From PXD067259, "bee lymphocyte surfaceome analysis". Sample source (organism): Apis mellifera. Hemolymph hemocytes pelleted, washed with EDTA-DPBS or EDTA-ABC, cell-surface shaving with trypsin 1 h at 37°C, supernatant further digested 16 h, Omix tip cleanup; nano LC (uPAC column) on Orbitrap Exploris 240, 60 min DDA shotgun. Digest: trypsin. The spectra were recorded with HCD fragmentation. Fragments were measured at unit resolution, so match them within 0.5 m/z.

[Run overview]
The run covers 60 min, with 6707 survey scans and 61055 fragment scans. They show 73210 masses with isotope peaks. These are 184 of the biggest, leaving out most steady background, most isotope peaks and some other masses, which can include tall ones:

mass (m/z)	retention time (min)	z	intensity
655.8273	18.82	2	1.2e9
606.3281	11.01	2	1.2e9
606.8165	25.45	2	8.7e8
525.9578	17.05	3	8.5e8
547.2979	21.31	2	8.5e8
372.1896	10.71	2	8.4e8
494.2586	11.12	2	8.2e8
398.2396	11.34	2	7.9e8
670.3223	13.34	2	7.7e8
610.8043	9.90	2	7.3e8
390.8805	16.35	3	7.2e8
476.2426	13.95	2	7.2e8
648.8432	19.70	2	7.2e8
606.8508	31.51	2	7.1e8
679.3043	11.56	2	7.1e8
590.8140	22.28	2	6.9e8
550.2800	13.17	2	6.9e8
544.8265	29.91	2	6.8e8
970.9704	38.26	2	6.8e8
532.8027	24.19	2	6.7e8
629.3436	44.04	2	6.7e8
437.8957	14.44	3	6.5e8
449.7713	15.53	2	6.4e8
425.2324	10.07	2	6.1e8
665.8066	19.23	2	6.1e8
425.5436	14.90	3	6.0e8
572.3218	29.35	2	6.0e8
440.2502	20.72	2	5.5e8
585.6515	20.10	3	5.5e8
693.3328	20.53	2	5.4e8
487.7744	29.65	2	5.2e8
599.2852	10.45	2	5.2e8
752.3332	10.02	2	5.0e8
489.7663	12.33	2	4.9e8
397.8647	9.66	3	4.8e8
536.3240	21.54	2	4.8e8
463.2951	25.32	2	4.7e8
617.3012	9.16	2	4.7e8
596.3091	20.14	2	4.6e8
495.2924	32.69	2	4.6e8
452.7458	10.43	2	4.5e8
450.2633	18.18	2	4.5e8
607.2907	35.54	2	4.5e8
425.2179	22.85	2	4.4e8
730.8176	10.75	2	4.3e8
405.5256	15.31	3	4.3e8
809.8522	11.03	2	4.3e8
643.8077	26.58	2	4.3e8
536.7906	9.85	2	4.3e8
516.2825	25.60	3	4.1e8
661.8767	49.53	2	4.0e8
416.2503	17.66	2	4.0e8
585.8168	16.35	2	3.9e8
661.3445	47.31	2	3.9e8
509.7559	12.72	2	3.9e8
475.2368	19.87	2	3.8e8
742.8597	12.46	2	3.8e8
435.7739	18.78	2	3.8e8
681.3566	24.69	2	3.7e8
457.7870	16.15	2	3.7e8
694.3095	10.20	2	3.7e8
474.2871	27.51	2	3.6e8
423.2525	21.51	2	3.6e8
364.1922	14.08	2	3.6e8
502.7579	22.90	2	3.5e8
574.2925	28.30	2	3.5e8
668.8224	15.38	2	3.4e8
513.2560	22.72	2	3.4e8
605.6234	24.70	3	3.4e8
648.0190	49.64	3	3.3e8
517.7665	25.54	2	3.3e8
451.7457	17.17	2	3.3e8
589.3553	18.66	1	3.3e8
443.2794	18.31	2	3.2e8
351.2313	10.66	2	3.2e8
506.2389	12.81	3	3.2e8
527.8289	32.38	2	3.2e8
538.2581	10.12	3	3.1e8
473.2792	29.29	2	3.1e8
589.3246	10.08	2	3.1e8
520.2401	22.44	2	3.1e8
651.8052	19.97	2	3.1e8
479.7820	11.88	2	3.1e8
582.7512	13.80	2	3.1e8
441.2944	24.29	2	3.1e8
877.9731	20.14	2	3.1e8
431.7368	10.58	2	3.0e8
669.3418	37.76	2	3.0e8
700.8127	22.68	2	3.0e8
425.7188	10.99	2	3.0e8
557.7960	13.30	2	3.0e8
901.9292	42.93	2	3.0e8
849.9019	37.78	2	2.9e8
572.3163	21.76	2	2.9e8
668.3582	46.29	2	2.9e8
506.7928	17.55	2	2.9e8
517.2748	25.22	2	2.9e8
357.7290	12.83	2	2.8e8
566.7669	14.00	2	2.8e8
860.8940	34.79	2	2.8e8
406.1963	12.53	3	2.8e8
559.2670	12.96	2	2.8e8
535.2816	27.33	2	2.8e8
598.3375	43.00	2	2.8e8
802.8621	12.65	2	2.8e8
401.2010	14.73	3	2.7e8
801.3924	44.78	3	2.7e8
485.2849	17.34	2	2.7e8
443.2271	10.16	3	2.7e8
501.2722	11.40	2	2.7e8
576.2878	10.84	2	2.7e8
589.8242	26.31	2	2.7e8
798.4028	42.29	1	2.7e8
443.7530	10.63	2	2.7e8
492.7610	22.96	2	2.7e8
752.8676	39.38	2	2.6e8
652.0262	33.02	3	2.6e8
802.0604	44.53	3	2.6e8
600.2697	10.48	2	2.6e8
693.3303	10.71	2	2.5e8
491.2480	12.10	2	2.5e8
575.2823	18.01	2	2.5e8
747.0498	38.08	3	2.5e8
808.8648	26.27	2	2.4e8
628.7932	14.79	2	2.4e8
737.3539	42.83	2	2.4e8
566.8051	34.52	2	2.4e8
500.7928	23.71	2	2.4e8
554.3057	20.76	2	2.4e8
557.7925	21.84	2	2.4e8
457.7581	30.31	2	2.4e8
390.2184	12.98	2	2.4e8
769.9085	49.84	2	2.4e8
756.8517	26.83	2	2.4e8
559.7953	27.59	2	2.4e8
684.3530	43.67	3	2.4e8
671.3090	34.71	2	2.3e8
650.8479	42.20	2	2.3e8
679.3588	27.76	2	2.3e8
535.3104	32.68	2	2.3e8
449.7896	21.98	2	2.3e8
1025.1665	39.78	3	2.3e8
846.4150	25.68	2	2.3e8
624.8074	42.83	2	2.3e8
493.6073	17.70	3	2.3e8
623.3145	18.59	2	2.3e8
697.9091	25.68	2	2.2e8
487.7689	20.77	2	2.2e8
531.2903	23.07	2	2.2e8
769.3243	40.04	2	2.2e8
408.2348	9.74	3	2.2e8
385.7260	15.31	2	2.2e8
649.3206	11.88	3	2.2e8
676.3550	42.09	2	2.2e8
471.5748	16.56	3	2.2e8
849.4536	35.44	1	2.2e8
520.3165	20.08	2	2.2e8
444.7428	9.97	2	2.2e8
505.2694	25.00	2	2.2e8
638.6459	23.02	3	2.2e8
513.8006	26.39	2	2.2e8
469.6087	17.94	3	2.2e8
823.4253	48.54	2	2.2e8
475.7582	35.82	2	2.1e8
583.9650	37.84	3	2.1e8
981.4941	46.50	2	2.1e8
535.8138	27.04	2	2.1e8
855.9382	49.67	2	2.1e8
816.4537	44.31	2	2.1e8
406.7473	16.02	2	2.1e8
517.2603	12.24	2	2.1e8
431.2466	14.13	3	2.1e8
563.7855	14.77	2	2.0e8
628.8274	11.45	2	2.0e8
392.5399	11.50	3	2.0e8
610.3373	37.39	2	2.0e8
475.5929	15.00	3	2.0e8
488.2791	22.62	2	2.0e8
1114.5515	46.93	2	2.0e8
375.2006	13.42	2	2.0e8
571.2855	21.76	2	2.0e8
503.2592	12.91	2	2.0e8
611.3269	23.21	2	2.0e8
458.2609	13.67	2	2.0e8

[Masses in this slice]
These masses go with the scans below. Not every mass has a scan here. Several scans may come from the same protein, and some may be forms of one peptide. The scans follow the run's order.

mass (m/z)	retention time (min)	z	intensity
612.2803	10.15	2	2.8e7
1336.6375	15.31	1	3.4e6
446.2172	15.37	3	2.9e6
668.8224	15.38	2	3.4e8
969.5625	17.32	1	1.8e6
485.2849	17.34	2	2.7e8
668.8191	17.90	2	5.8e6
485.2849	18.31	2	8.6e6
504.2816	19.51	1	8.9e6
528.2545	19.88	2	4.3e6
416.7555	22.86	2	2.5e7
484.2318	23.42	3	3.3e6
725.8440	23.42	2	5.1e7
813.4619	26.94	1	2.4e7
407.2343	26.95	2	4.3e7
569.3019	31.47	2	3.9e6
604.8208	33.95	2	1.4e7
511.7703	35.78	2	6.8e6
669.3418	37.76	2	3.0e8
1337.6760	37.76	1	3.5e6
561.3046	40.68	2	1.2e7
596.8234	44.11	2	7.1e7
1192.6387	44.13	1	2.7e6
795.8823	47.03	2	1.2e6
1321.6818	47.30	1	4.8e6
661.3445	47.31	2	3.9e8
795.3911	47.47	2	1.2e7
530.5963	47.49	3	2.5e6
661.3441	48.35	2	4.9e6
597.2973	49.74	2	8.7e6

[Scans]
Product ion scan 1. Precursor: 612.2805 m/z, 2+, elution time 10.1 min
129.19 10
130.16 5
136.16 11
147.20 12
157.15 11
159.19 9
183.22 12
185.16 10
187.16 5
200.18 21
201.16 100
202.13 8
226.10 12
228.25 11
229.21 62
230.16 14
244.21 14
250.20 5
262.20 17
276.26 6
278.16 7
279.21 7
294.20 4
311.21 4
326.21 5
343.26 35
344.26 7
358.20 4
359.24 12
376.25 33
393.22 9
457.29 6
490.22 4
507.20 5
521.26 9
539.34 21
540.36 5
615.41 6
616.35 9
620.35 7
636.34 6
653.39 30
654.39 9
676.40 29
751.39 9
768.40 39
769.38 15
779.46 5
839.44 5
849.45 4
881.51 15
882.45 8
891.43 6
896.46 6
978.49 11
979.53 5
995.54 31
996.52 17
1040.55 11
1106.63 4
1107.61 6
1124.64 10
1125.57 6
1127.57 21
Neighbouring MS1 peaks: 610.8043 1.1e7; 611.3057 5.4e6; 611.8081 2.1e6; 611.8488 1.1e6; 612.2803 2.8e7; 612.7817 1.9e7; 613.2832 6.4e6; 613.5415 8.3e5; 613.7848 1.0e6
Match: VENLDNYNDK (99%)
Peak labels:
m/z 129.19: y1-18
m/z 136.16: imm(Y)
m/z 147.20: y1
m/z 201.16: a2
m/z 229.21: b2
m/z 244.21: y2-18
m/z 262.20: y2
m/z 326.21: b3-17
m/z 343.26: b3
m/z 358.20: y3-18
m/z 359.24: y3-17
m/z 376.25: y3
m/z 521.26: y4-18
m/z 539.34: y4
m/z 540.36: y4 13C
m/z 636.34: y5-17
m/z 653.39: y5
m/z 654.39: y5 13C
m/z 751.39: y6-17
m/z 768.40: y6
m/z 769.38: y6 13C
m/z 881.51: y7
m/z 882.45: y7 13C
m/z 978.49: y8-17
m/z 979.53: y8-17 13C
m/z 995.54: y8
m/z 996.52: y8 13C
m/z 1106.63: y9-18
m/z 1107.61: y9-17
m/z 1124.64: y9
m/z 1125.57: y9 13C

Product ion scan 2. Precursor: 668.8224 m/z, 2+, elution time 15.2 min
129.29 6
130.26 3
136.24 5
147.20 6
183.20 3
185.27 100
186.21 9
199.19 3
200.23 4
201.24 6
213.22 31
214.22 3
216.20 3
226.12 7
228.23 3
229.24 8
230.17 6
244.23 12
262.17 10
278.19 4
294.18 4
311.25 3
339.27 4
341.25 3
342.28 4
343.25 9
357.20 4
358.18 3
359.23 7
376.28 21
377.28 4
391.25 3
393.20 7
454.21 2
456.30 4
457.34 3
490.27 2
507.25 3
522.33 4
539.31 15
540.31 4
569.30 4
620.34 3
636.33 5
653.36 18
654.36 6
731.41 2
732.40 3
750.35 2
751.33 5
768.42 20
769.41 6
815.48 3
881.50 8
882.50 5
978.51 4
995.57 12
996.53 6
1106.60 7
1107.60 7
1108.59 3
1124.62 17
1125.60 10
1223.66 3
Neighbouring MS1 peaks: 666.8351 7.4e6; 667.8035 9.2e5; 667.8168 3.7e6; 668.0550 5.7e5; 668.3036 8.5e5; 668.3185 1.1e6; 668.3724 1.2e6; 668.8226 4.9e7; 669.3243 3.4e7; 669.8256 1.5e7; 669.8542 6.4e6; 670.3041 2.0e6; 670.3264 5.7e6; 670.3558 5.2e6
Against scan 1, the neutral mass is about 113.08 Da heavier. The peaks in common include scan 1's y2, y3, y4, y5, y6, y7, y8 and y9. Shifted by that mass: scan 1's b2 to 342.28 (b3 here), b3 to 456.30 (b4 here).
Match: LVENLDNYNDK (99%)
Peak labels:
m/z 129.29: y1-18
m/z 136.24: imm(Y)
m/z 147.20: y1
m/z 185.27: a2
m/z 213.22: b2
m/z 244.23: y2-18
m/z 262.17: y2
m/z 342.28: b3
m/z 359.23: y3-17
m/z 376.28: y3
m/z 377.28: y3 13C
m/z 456.30: b4
m/z 522.33: y4-17
m/z 539.31: y4
m/z 540.31: y4 13C
m/z 569.30: b5
m/z 636.33: y5-17
m/z 653.36: y5
m/z 654.36: y5 13C
m/z 750.35: y6-18
m/z 751.33: y6-17
m/z 768.42: y6
m/z 769.41: y6 13C
m/z 881.50: y7
m/z 882.50: y7 13C
m/z 978.51: y8-17
m/z 995.57: y8
m/z 996.53: y8 13C
m/z 1106.60: y9-18
m/z 1107.60: y9-17
m/z 1108.59: y9-17 13C
m/z 1124.62: y9
m/z 1125.60: y9 13C
m/z 1223.66: y10

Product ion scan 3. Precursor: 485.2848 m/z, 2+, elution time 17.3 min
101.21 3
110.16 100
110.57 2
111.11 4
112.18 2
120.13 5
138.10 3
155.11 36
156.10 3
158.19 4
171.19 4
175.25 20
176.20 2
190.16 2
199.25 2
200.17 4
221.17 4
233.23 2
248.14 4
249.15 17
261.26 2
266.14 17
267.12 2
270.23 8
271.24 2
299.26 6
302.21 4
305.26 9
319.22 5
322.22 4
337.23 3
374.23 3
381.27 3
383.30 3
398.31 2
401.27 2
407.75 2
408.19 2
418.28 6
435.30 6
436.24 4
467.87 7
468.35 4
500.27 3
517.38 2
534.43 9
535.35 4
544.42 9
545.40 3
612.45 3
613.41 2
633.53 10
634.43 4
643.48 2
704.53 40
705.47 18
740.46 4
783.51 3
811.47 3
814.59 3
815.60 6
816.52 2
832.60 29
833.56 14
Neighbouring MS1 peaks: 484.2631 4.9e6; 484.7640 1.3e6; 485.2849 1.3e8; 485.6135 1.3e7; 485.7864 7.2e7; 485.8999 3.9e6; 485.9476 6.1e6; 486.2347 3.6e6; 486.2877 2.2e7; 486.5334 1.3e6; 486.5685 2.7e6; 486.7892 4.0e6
Match: HQAVVLFR (99%)
Peak labels:
m/z 120.13: imm(F)
m/z 158.19: y1-17
m/z 175.25: y1
m/z 248.14: b2-18
m/z 249.15: b2-17
m/z 266.14: b2
m/z 305.26: y2-17
m/z 319.22: b3-18
m/z 322.22: y2
m/z 337.23: b3
m/z 435.30: y3
m/z 534.43: y4
m/z 535.35: b5
m/z 633.53: y5
m/z 634.43: y5 13C
m/z 704.53: y6
m/z 705.47: y6 13C
m/z 814.59: y7-18
m/z 815.60: y7-17
m/z 816.52: y7-17 13C
m/z 832.60: y7
m/z 833.56: y7 13C

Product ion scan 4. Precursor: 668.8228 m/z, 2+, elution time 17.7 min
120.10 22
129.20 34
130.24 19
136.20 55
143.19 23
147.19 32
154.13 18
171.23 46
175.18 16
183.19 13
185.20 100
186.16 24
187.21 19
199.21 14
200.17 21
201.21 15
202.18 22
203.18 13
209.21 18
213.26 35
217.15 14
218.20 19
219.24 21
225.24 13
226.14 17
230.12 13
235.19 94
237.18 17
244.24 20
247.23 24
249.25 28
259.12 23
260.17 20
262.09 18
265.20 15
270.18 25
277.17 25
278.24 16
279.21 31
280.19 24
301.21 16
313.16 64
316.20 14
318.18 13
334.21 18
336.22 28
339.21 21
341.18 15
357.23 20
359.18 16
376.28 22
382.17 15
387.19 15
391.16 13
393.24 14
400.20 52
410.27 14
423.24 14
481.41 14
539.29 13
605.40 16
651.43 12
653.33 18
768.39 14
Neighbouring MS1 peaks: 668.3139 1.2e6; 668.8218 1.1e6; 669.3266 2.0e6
The same precursor as scan 2, but 2 min later. Recurring here: scan 2's b2, y1, y2, y3, y4, y5 and y6.
Match: LVENLDNYNDK (99%)
Peak labels:
m/z 129.20: y1-18
m/z 136.20: imm(Y)
m/z 147.19: y1
m/z 185.20: a2
m/z 213.26: b2
m/z 244.24: y2-18
m/z 262.09: y2
m/z 359.18: y3-17
m/z 376.28: y3
m/z 539.29: y4
m/z 653.33: y5
m/z 768.39: y6

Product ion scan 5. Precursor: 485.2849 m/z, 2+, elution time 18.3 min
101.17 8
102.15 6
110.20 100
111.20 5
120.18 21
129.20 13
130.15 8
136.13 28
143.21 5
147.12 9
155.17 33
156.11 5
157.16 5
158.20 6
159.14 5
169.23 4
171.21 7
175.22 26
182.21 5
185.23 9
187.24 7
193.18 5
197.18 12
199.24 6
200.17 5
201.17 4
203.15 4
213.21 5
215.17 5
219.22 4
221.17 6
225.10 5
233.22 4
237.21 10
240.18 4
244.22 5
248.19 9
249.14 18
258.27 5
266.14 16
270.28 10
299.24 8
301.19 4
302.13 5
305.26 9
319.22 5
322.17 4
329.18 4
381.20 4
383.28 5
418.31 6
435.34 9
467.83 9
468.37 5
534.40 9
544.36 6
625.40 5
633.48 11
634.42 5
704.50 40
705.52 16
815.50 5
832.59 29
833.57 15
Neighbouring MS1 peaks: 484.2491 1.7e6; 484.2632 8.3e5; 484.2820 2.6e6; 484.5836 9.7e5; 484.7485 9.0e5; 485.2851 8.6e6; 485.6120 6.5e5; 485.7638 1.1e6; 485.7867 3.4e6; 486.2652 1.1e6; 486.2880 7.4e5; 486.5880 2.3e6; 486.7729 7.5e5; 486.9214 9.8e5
The same precursor as scan 3. Shared peaks include scan 3's b2, y1, y2, y3, y4, y5, y6 and y7.
Match: HQAVVLFR (99%)
Peak labels:
m/z 120.18: imm(F)
m/z 157.16: y1-18
m/z 158.20: y1-17
m/z 175.22: y1
m/z 248.19: b2-18
m/z 249.14: b2-17
m/z 266.14: b2
m/z 305.26: y2-17
m/z 319.22: b3-18
m/z 322.17: y2
m/z 435.34: y3
m/z 534.40: y4
m/z 633.48: y5
m/z 634.42: y5 13C
m/z 704.50: y6
m/z 705.52: y6 13C
m/z 815.50: y7-17
m/z 832.59: y7
m/z 833.57: y7 13C

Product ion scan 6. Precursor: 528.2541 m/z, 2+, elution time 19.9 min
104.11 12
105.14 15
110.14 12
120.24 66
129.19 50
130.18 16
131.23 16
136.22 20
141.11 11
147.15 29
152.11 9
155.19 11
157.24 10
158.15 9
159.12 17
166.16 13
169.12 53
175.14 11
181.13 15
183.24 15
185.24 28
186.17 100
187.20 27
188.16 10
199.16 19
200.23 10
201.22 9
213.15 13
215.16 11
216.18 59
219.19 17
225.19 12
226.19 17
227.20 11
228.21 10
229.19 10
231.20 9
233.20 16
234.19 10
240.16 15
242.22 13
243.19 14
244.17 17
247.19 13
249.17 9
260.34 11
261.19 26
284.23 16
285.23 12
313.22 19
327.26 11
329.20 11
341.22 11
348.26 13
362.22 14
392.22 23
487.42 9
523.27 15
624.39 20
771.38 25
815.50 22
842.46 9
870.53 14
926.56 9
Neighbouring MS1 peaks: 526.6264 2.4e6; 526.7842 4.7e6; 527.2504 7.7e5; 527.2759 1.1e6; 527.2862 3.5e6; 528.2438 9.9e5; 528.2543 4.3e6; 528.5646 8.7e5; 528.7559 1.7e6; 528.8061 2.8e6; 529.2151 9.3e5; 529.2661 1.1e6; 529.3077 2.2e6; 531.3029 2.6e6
Match: GQVFTMMNK (99%)
Peak labels:
m/z 104.11: imm(M)
m/z 120.24: imm(F)
m/z 129.19: y1-18
m/z 147.15: y1
m/z 169.12: b2-17
m/z 186.17: b2
m/z 243.19: y2-18
m/z 244.17: y2-17
m/z 261.19: y2
m/z 285.23: b3
m/z 392.22: y3
m/z 523.27: y4
m/z 624.39: y5
m/z 771.38: y6
m/z 870.53: y7

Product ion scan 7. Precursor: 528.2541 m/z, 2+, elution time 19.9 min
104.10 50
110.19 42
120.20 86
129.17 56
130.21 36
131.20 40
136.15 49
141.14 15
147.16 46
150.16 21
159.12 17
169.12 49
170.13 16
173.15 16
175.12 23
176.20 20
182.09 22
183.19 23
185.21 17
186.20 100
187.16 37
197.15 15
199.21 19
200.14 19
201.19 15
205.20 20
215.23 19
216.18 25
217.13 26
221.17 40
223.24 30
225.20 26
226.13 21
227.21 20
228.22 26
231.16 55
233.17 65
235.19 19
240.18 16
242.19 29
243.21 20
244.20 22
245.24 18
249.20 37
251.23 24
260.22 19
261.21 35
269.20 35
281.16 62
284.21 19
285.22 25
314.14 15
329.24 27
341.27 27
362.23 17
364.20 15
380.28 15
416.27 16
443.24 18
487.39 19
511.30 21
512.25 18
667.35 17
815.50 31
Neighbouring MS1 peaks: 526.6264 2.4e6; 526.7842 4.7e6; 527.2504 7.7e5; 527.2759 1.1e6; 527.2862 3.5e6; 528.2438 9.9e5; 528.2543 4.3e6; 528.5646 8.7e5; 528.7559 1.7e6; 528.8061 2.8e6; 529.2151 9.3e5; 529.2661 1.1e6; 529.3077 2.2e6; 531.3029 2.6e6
Same precursor as scan 6 and at about the same time. The peaks in common include that scan's b2, b3, y1 and y2.
Match: GQVFTMMNK (95%)
Peak labels:
m/z 104.10: imm(M)
m/z 120.20: imm(F)
m/z 129.17: y1-18
m/z 147.16: y1
m/z 169.12: b2-17
m/z 186.20: b2
m/z 244.20: y2-17
m/z 261.21: y2
m/z 285.22: b3

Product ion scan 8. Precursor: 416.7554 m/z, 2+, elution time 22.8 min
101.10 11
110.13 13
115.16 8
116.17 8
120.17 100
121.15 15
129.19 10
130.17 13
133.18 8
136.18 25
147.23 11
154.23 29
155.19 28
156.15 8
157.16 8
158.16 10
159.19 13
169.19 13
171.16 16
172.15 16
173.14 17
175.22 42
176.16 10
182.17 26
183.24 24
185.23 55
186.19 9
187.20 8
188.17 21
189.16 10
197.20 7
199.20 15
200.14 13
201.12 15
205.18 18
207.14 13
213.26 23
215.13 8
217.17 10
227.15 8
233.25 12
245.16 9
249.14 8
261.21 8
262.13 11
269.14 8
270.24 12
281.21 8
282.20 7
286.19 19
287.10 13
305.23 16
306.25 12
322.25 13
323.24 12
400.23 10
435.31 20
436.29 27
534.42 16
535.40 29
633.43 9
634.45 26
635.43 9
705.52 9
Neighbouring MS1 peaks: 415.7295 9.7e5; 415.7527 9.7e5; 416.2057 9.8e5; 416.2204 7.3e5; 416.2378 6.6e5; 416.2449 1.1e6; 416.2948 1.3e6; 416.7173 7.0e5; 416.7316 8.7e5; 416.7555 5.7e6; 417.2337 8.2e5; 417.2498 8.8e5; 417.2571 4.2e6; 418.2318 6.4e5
Relative to scan 3, this peptide measures about 137.06 Da lighter. Recurring here: that scan's y1, y2, y3, y4 and y5.
Match: QAVVLFR (99%)
Peak labels:
m/z 101.10: a1
m/z 120.17: imm(F)
m/z 158.16: y1-17
m/z 172.15: a2
m/z 175.22: y1
m/z 182.17: b2-18
m/z 281.21: b3-18
m/z 305.23: y2-17
m/z 322.25: y2
m/z 435.31: y3
m/z 534.42: y4
m/z 633.43: y5

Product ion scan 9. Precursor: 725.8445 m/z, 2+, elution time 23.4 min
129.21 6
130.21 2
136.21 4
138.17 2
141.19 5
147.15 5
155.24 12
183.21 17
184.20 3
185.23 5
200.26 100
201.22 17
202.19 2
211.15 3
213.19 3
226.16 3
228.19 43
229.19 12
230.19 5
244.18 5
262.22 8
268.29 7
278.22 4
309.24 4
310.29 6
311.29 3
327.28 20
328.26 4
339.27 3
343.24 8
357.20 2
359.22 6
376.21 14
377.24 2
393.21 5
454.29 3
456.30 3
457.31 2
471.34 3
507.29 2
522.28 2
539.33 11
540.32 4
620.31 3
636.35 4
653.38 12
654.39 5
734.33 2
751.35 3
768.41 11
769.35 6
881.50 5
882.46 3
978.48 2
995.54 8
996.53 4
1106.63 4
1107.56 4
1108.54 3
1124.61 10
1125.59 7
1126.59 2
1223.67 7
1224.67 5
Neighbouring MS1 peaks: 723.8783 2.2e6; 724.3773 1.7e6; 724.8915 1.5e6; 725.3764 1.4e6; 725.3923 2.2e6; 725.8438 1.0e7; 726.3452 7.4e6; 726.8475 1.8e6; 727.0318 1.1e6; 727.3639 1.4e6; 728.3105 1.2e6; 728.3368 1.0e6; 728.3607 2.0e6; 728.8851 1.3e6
Against scan 4, the neutral mass is about 114.04 Da heavier. Shared peaks include scan 4's y1, y2, y3, y4, y5 and y6. Moved by the same mass: scan 4's b2 to 327.28 (b3 here).
Match: NLVENLDNYNDK (99%)
Peak labels:
m/z 129.21: y1-18
m/z 136.21: imm(Y)
m/z 147.15: y1
m/z 200.26: a2
m/z 211.15: b2-17
m/z 228.19: b2
m/z 244.18: y2-18
m/z 262.22: y2
m/z 309.24: b3-18
m/z 310.29: b3-17
m/z 327.28: b3
m/z 359.22: y3-17
m/z 376.21: y3
m/z 377.24: y3 13C
m/z 456.30: b4
m/z 522.28: y4-17
m/z 539.33: y4
m/z 540.32: y4 13C
m/z 636.35: y5-17
m/z 653.38: y5
m/z 654.39: y5 13C
m/z 751.35: y6-17
m/z 768.41: y6
m/z 769.35: y6 13C
m/z 881.50: y7
m/z 882.46: y7 13C
m/z 978.48: y8-17
m/z 995.54: y8
m/z 996.53: y8 13C
m/z 1106.63: y9-18
m/z 1124.61: y9
m/z 1125.59: y9 13C
m/z 1223.67: y10
m/z 1224.67: y10 13C

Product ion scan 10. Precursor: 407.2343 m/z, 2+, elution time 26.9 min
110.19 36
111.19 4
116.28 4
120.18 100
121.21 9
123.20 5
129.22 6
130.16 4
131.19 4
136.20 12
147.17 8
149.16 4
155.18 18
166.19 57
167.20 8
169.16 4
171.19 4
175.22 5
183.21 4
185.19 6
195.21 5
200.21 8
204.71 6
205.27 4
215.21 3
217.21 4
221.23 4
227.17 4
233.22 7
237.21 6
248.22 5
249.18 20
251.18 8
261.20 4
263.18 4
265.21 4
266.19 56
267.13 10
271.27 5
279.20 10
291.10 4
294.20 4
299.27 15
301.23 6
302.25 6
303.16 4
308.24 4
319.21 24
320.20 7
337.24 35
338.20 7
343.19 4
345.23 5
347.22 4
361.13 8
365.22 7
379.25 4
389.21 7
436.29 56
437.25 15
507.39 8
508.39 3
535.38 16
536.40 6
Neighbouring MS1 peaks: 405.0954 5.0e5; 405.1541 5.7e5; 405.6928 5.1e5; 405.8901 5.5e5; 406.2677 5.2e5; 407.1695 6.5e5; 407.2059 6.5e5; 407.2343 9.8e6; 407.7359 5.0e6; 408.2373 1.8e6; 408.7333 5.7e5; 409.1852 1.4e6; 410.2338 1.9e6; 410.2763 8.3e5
Relative to scan 3, this peptide measures about 156.10 Da lighter. Recurring here: that scan's b2, b3 and b5. Moved by the same mass: that scan's y2 to 166.19 (y1 here), y3 to 279.20 (y2 here).
Match: HQAVVLF (95%)
Peak labels:
m/z 120.18: imm(F)
m/z 166.19: y1
m/z 248.22: b2-18
m/z 249.18: b2-17
m/z 261.20: y2-18
m/z 266.19: b2
m/z 279.20: y2
m/z 319.21: b3-18
m/z 337.24: b3
m/z 436.29: b4
m/z 437.25: b4 13C
m/z 507.39: a5
m/z 535.38: b5
m/z 536.40: b5 13C

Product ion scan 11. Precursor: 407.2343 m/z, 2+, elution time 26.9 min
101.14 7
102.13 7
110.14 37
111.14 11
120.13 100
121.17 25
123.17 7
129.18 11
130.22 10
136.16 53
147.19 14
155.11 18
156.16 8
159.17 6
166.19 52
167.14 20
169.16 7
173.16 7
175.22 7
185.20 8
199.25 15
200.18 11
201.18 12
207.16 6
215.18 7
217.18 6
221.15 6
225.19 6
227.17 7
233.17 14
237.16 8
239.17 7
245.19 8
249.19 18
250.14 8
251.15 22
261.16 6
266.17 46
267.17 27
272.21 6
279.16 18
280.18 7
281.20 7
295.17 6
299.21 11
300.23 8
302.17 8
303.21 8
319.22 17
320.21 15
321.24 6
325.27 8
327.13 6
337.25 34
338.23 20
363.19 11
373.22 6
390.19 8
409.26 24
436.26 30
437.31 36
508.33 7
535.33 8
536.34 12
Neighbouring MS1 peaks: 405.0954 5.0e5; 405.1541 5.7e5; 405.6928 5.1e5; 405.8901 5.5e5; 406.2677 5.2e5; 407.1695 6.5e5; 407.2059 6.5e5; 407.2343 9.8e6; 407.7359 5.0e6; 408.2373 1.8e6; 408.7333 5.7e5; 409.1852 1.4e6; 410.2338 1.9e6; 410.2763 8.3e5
Same precursor as scan 10 and at about the same time. Shared peaks include scan 10's b2, b3, b4, b5, y1 and y2.
Match: HQAVVLF (95%)
Peak labels:
m/z 120.13: imm(F)
m/z 166.19: y1
m/z 249.19: b2-17
m/z 261.16: y2-18
m/z 266.17: b2
m/z 279.16: y2
m/z 319.22: b3-18
m/z 337.25: b3
m/z 436.26: b4
m/z 535.33: b5

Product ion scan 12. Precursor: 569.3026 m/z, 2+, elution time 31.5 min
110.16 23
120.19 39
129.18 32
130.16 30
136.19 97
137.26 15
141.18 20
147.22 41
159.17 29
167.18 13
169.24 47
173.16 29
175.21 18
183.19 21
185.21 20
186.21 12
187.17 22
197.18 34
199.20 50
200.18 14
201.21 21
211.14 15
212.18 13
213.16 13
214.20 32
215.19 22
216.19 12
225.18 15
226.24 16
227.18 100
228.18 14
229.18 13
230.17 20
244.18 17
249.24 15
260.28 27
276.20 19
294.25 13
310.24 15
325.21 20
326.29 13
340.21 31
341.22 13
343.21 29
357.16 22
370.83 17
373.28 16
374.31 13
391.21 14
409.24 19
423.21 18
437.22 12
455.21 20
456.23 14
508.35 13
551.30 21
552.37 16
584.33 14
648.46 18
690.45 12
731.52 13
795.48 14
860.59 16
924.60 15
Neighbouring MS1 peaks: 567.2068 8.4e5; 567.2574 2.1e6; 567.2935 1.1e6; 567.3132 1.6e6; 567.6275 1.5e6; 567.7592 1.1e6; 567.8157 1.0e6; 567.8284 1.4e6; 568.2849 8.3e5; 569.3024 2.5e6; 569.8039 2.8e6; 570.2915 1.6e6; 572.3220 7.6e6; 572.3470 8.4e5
Match: VNEFM(+15.99)QLLK (99%)
Peak labels:
m/z 120.19: imm(F)
m/z 129.18: y1-18
m/z 147.22: y1
m/z 197.18: b2-17
m/z 214.20: b2
m/z 260.28: y2
m/z 325.21: b3-18
m/z 343.21: b3
m/z 373.28: y3
m/z 648.46: y5
m/z 795.48: y6
m/z 924.60: y7

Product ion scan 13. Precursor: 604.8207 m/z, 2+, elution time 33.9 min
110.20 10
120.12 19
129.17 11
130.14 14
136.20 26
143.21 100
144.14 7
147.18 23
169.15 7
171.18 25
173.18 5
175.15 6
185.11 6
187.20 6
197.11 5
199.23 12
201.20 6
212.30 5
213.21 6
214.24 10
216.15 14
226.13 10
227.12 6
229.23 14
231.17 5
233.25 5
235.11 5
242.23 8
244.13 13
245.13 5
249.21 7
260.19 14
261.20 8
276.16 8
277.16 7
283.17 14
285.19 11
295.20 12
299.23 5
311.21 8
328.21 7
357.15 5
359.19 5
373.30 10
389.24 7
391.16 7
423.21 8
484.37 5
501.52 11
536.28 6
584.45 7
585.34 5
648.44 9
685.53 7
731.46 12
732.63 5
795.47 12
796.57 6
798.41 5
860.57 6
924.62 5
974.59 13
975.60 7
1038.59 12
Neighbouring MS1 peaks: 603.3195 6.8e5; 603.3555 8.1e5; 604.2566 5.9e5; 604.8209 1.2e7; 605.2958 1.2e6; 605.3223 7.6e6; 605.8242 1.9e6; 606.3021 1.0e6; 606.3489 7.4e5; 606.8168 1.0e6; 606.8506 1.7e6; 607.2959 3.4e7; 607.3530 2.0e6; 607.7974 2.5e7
Relative to scan 12, this peptide measures about 71.04 Da heavier. Shared peaks include that scan's y1, y2, y3, y5, y6 and y7. Shifted by that mass: that scan's b2 to 285.19 (b3 here).
Match: AVNEFM(+15.99)QLLK (99%)
Peak labels:
m/z 120.12: imm(F)
m/z 129.17: y1-18
m/z 130.14: y1-17
m/z 143.21: a2
m/z 147.18: y1
m/z 171.18: b2
m/z 242.23: y2-18
m/z 260.19: y2
m/z 285.19: b3
m/z 373.30: y3
m/z 484.37: y4-17
m/z 501.52: y4
m/z 648.44: y5
m/z 795.47: y6
m/z 796.57: y6 13C
m/z 924.62: y7
m/z 1038.59: y8

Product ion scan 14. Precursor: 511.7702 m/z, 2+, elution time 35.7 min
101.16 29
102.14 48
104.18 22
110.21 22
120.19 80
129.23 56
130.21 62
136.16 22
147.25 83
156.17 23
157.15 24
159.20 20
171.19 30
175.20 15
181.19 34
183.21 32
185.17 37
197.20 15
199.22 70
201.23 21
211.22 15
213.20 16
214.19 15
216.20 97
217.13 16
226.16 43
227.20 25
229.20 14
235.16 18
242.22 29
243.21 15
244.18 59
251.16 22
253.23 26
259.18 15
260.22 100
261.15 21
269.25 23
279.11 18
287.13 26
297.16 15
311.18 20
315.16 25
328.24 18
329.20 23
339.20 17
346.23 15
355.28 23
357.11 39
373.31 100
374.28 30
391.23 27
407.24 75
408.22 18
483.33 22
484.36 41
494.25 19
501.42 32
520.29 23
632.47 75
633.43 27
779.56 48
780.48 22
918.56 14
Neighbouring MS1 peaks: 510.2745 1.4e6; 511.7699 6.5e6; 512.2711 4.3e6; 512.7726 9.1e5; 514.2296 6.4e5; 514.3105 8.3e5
Against scan 12, this peptide measures about 115.06 Da lighter. The peaks in common include that scan's y1, y2 and y3.
Match: NEFMQLLK (99%)
Peak labels:
m/z 104.18: imm(M)
m/z 120.19: imm(F)
m/z 129.23: y1-18
m/z 147.25: y1
m/z 216.20: a2
m/z 226.16: b2-18
m/z 242.22: y2-18
m/z 244.18: b2
m/z 260.22: y2
m/z 355.28: y3-18
m/z 373.31: y3
m/z 374.28: y3 13C
m/z 391.23: b3
m/z 494.25: a4
m/z 501.42: y4
m/z 632.47: y5
m/z 633.43: y5 13C
m/z 779.56: y6
m/z 780.48: y6 13C

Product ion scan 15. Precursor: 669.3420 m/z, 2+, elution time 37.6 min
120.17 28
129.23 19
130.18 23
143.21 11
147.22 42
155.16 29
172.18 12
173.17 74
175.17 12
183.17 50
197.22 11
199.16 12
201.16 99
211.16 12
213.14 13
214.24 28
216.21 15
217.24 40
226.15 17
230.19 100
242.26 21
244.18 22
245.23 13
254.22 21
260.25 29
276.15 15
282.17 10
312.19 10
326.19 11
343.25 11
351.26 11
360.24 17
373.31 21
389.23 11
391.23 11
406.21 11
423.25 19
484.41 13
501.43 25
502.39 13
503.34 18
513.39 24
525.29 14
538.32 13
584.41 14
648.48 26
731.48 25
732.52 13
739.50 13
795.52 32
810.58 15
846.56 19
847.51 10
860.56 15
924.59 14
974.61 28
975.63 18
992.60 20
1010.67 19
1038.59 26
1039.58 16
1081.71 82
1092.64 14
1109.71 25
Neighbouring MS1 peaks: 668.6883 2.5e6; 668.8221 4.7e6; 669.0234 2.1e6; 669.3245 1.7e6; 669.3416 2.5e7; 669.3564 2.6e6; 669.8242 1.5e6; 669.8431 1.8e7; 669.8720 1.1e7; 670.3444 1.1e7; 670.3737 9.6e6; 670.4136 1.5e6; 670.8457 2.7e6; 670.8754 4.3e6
Compared with scan 13, this peptide measures about 129.04 Da heavier. Shared peaks include that scan's y1, y2, y3, y4, y5, y6, y7 and y8.
Match: EAVNEFM(+15.99)QLLK (99%)
Peak labels:
m/z 120.17: imm(F)
m/z 129.23: y1-18
m/z 130.18: y1-17
m/z 147.22: y1
m/z 173.17: a2
m/z 183.17: b2-18
m/z 201.16: b2
m/z 242.26: y2-18
m/z 260.25: y2
m/z 282.17: b3-18
m/z 373.31: y3
m/z 484.41: y4-17
m/z 501.43: y4
m/z 525.29: b5-18
m/z 648.48: y5
m/z 795.52: y6
m/z 924.59: y7
m/z 1038.59: y8
m/z 1039.58: y8 13C

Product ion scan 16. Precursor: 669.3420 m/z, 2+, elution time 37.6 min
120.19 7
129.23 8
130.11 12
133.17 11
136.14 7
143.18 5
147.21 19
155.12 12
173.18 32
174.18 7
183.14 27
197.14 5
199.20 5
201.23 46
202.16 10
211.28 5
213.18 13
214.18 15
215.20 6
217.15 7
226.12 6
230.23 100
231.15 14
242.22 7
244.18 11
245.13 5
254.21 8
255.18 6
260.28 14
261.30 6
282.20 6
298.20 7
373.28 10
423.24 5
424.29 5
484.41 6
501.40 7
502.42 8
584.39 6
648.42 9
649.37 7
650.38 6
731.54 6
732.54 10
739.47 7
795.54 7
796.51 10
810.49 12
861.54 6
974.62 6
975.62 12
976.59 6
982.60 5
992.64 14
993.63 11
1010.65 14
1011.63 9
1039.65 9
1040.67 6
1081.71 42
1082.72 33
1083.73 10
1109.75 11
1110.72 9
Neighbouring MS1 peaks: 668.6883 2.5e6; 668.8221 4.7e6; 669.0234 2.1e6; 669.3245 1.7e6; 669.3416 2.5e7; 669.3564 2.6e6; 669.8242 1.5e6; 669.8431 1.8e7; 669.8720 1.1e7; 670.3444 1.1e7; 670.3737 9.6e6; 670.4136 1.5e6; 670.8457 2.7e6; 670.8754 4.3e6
Same precursor as scan 15 and at about the same time. Recurring here: that scan's b2, y1, y2, y3, y4, y5 and y6.
Match: EAVNEFM(+15.99)QLLK (99%)
Peak labels:
m/z 120.19: imm(F)
m/z 129.23: y1-18
m/z 130.11: y1-17
m/z 147.21: y1
m/z 173.18: a2
m/z 183.14: b2-18
m/z 201.23: b2
m/z 242.22: y2-18
m/z 260.28: y2
m/z 282.20: b3-18
m/z 373.28: y3
m/z 484.41: y4-17
m/z 501.40: y4
m/z 648.42: y5
m/z 795.54: y6

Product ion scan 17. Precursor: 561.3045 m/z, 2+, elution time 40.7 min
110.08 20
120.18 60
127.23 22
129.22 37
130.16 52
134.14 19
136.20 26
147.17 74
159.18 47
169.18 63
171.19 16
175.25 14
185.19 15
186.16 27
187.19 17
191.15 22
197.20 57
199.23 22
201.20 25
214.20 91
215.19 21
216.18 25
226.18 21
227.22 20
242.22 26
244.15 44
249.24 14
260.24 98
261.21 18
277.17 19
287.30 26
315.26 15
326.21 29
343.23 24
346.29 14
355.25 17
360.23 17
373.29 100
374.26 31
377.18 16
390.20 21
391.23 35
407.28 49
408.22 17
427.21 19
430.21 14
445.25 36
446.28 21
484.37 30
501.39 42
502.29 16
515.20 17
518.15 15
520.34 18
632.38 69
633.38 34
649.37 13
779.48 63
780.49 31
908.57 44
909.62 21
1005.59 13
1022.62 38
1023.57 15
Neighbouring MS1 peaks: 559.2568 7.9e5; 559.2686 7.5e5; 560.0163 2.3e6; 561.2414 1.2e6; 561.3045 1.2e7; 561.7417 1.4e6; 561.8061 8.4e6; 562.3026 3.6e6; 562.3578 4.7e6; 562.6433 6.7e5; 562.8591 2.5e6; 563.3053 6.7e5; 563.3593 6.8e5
Relative to scan 12, the neutral mass is about 16.00 Da lighter. The peaks in common include that scan's b2, b3, y1, y2 and y3. Shifted by that mass: scan 12's y5 to 632.38, y6 to 779.48, y7 to 908.57.
Match: VNEFMQLLK (99%)
Peak labels:
m/z 120.18: imm(F)
m/z 129.22: y1-18
m/z 147.17: y1
m/z 186.16: a2
m/z 197.20: b2-17
m/z 214.20: b2
m/z 242.22: y2-18
m/z 260.24: y2
m/z 315.26: a3
m/z 326.21: b3-17
m/z 343.23: b3
m/z 355.25: y3-18
m/z 373.29: y3
m/z 374.26: y3 13C
m/z 390.20: y6(2+)
m/z 501.39: y4
m/z 502.29: y4 13C
m/z 632.38: y5
m/z 633.38: y5 13C
m/z 779.48: y6
m/z 780.49: y6 13C
m/z 908.57: y7
m/z 909.62: y7 13C
m/z 1005.59: y8-17
m/z 1022.62: y8
m/z 1023.57: y8 13C

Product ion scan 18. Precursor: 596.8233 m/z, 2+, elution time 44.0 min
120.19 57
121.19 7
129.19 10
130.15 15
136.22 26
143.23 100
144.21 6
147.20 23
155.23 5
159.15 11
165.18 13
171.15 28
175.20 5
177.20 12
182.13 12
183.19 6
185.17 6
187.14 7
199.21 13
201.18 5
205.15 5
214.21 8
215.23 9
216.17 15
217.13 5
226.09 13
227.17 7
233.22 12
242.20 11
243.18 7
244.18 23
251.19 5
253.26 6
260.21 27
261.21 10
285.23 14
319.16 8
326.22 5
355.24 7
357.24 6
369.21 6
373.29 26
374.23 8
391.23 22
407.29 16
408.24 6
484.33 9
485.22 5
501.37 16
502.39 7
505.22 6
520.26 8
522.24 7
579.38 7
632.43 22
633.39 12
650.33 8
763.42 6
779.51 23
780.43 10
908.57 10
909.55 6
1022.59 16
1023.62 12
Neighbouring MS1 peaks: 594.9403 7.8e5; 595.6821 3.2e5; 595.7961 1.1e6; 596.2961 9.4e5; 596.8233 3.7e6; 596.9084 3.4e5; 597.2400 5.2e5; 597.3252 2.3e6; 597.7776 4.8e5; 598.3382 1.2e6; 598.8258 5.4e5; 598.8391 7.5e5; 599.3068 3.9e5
Against scan 13, this peptide measures about 15.99 Da lighter. Recurring here: scan 13's b2, b3, y1, y2, y3 and y4. Shifted by that mass: that scan's y5 to 632.43, y6 to 779.51, y7 to 908.57, y8 to 1022.59.
Match: AVNEFMQLLK (99%)
Peak labels:
m/z 120.19: imm(F)
m/z 129.19: y1-18
m/z 130.15: y1-17
m/z 143.23: a2
m/z 147.20: y1
m/z 171.15: b2
m/z 242.20: y2-18
m/z 260.21: y2
m/z 285.23: b3
m/z 355.24: y3-18
m/z 373.29: y3
m/z 374.23: y3 13C
m/z 484.33: y4-17
m/z 501.37: y4
m/z 502.39: y4 13C
m/z 632.43: y5
m/z 779.51: y6
m/z 780.43: y6 13C
m/z 908.57: y7
m/z 909.55: y7 13C
m/z 1022.59: y8
m/z 1023.62: y8 13C

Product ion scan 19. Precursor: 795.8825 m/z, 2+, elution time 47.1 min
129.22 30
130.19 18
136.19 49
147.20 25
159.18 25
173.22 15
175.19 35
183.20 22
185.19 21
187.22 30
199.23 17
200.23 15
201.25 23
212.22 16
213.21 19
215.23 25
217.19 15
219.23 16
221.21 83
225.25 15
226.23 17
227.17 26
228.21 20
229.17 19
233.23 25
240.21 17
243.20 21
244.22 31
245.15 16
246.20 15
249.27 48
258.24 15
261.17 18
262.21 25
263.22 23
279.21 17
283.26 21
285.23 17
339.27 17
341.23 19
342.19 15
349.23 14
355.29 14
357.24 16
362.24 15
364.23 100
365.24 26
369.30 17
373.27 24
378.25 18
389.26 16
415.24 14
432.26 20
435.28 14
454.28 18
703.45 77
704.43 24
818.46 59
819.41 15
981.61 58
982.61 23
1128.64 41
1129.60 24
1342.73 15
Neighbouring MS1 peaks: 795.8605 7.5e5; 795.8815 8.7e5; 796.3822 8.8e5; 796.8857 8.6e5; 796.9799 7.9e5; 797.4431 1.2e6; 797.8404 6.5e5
Match: TFDVFYN(+0.98)TAVWAR (98%)
Peak labels:
m/z 136.19: imm(Y)
m/z 159.18: imm(W)
m/z 175.19: y1
m/z 221.21: a2
m/z 246.20: y2
m/z 249.27: b2
m/z 364.23: b3
m/z 365.24: b3 13C
m/z 415.24: y3-17
m/z 432.26: y3
m/z 435.28: a4
m/z 703.45: y6
m/z 704.43: y6 13C
m/z 818.46: y7
m/z 819.41: y7 13C
m/z 981.61: y8
m/z 982.61: y8 13C
m/z 1128.64: y9
m/z 1129.60: y9 13C
m/z 1342.73: y11

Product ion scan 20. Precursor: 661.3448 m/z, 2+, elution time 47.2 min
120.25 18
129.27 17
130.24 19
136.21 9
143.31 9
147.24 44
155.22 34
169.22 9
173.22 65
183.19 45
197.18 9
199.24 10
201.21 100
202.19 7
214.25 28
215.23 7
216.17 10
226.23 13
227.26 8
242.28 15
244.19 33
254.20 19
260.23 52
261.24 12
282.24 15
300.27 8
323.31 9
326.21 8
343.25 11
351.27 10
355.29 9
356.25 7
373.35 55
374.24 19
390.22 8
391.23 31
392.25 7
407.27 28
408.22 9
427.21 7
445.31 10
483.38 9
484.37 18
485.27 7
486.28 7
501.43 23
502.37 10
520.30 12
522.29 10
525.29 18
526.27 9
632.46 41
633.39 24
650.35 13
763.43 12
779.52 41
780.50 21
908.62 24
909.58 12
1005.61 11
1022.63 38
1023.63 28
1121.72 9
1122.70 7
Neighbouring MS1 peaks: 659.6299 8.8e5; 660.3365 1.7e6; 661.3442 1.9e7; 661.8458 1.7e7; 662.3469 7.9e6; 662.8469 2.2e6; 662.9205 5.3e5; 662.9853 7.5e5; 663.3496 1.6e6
Relative to scan 15, this peptide measures about 15.99 Da lighter. Shared peaks include scan 15's b2, y1, y2, y3 and y4. Shifted by that mass: scan 15's y5 to 632.46, y6 to 779.52, y7 to 908.62, y8 to 1022.63.
Match: EAVNEFMQLLK (99%)
Peak labels:
m/z 120.25: imm(F)
m/z 129.27: y1-18
m/z 130.24: y1-17
m/z 147.24: y1
m/z 173.22: a2
m/z 183.19: b2-18
m/z 201.21: b2
m/z 242.28: y2-18
m/z 260.23: y2
m/z 282.24: b3-18
m/z 300.27: b3
m/z 355.29: y3-18
m/z 373.35: y3
m/z 374.24: y3 13C
m/z 390.22: y6(2+)
m/z 483.38: y4-18
m/z 484.37: y4-17
m/z 485.27: y4-17 13C
m/z 501.43: y4
m/z 502.37: y4 13C
m/z 525.29: b5-18
m/z 632.46: y5
m/z 779.52: y6
m/z 780.50: y6 13C
m/z 908.62: y7
m/z 909.58: y7 13C
m/z 1005.61: y8-17
m/z 1022.63: y8
m/z 1023.63: y8 13C
m/z 1121.72: y9
m/z 1122.70: y9 13C

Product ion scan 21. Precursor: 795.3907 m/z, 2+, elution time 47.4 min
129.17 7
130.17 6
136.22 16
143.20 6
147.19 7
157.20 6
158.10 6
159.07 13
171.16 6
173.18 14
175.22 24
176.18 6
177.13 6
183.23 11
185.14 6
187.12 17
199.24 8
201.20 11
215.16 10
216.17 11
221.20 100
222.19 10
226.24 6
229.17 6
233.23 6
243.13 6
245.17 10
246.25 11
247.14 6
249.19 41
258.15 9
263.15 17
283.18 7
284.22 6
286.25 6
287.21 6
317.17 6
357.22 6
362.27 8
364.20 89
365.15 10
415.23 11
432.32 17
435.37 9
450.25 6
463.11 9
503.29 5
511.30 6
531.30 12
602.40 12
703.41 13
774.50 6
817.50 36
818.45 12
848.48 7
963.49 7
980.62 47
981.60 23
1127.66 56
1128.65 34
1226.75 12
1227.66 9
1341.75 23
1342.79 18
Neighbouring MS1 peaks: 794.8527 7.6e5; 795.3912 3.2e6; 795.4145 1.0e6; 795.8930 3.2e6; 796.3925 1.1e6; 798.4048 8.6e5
Relative to scan 19, this peptide measures about 0.98 Da lighter. The peaks in common include that scan's b2, b3, y1, y2, y3 and y6.
Match: TFDVFYNTAVWAR (99%)
Peak labels:
m/z 136.22: imm(Y)
m/z 157.20: y1-18
m/z 159.07: imm(W)
m/z 175.22: y1
m/z 221.20: a2
m/z 229.17: y2-17
m/z 246.25: y2
m/z 249.19: b2
m/z 364.20: b3
m/z 365.15: b3 13C
m/z 415.23: y3-17
m/z 432.32: y3
m/z 435.37: a4
m/z 531.30: y4
m/z 602.40: y5
m/z 703.41: y6
m/z 817.50: y7
m/z 818.45: y7 13C
m/z 963.49: y8-17
m/z 980.62: y8
m/z 981.60: y8 13C
m/z 1127.66: y9
m/z 1128.65: y9 13C
m/z 1226.75: y10
m/z 1227.66: y10 13C
m/z 1341.75: y11
m/z 1342.79: y11 13C

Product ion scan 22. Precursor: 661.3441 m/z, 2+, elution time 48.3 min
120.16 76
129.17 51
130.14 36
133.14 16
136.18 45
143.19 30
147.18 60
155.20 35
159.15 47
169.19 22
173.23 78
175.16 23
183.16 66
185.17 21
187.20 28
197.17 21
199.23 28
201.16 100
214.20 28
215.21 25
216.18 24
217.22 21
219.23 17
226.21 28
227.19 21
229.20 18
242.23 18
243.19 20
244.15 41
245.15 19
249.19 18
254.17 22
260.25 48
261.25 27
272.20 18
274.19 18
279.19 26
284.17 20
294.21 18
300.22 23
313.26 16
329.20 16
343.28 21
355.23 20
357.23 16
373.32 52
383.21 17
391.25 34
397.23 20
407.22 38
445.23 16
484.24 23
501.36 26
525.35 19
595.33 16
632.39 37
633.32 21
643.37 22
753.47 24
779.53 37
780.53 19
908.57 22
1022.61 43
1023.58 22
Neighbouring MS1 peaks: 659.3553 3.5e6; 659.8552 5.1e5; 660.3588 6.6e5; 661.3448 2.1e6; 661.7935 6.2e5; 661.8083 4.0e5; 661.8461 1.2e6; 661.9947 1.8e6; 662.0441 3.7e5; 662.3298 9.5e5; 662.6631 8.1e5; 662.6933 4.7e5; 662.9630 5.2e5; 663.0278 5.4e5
The same precursor as scan 20. Shared peaks include that scan's y1, y2, y3, y4, y5, y6, y7 and y8.
Match: EAVNEFMQLLK (99%)
Peak labels:
m/z 120.16: imm(F)
m/z 129.17: y1-18
m/z 147.18: y1
m/z 173.23: a2
m/z 183.16: b2-18
m/z 201.16: b2
m/z 242.23: y2-18
m/z 243.19: y2-17
m/z 260.25: y2
m/z 272.20: a3
m/z 300.22: b3
m/z 355.23: y3-18
m/z 373.32: y3
m/z 397.23: b4-17
m/z 501.36: y4
m/z 525.35: b5-18
m/z 632.39: y5
m/z 779.53: y6
m/z 780.53: y6 13C
m/z 908.57: y7
m/z 1022.61: y8
m/z 1023.58: y8 13C

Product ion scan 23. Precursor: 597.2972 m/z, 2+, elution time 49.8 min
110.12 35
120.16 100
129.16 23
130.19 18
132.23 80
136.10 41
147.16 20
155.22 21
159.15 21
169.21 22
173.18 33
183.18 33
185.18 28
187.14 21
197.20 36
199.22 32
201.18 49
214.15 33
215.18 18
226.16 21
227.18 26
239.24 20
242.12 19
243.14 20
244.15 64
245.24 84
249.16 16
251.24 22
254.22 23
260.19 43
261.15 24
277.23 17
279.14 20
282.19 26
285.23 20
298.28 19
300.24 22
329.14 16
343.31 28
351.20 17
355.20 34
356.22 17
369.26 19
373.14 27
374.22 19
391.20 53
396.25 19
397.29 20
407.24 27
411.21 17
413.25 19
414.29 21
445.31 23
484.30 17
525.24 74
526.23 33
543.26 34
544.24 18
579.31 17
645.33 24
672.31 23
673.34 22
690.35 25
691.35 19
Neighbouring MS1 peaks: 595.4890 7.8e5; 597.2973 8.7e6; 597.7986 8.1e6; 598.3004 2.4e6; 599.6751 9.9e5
Relative to scan 22, the neutral mass is about 128.09 Da lighter. The peaks in common include scan 22's b2 and b3. Shifted by that mass: that scan's y2 to 132.23 (y1 here), y3 to 245.24 (y2 here), y4 to 373.14 (y3 here).
Match: EAVNEFMQLL (99%)
Peak labels:
m/z 120.16: imm(F)
m/z 132.23: y1
m/z 173.18: a2
m/z 183.18: b2-18
m/z 201.18: b2
m/z 227.18: y2-18
m/z 245.24: y2
m/z 282.19: b3-18
m/z 300.24: b3
m/z 355.20: y3-18
m/z 373.14: y3
m/z 396.25: b4-18
m/z 397.29: b4-17
m/z 414.29: b4
m/z 525.24: b5-18
m/z 526.23: b5-18 13C
m/z 543.26: b5
m/z 672.31: b6-18
m/z 690.35: b6

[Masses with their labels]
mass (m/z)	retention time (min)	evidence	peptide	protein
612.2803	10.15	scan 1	VENLDNYNDK	Hex70b
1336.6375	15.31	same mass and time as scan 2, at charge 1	LVENLDNYNDK	Hex70b
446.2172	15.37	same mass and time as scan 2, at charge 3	LVENLDNYNDK	Hex70b
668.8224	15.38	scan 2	LVENLDNYNDK	Hex70b
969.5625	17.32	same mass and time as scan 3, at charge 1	HQAVVLFR	Hex70b
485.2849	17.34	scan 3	HQAVVLFR	Hex70b
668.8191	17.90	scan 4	LVENLDNYNDK	Hex70b
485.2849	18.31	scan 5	HQAVVLFR	Hex70b
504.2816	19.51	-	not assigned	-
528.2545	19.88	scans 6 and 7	GQVFTMMNK	Hex70b
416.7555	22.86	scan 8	QAVVLFR	Hex70b
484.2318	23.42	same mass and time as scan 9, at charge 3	NLVENLDNYNDK	Hex70b
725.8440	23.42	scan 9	NLVENLDNYNDK	Hex70b
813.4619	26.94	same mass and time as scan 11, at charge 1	HQAVVLF	Hex70b
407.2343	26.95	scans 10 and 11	HQAVVLF	Hex70b
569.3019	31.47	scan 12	VNEFM(+15.99)QLLK	Hex70b
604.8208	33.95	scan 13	AVNEFM(+15.99)QLLK	Hex70b
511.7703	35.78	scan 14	NEFMQLLK	Hex70b
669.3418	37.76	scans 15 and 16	EAVNEFM(+15.99)QLLK	Hex70b
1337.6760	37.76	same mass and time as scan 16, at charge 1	EAVNEFM(+15.99)QLLK	Hex70b
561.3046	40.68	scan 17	VNEFMQLLK	Hex70b
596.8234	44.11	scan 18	AVNEFMQLLK	Hex70b
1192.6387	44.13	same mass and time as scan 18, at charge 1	AVNEFMQLLK	Hex70b
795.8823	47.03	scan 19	TFDVFYN(+0.98)TAVWAR	Hex70b
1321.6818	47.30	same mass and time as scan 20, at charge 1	EAVNEFMQLLK	Hex70b
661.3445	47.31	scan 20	EAVNEFMQLLK	Hex70b
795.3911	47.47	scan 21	TFDVFYNTAVWAR	Hex70b
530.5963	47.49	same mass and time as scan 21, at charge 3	TFDVFYNTAVWAR	Hex70b
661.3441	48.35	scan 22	EAVNEFMQLLK	Hex70b
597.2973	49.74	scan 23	EAVNEFMQLL	Hex70b

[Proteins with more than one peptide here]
- Scans 1, 2, 3, 4, 5, 6, 7, 8, 9, 10, 11, 12, 13, 14, 15, 16, 17, 18, 19, 20, 21, 22 and 23: 13 peptides of Hexamerin 70b (Hex70b, Q6J4Q1). These scans cover residues 63-85, 92-100, 104-111 and 118-130 of its 683 residues.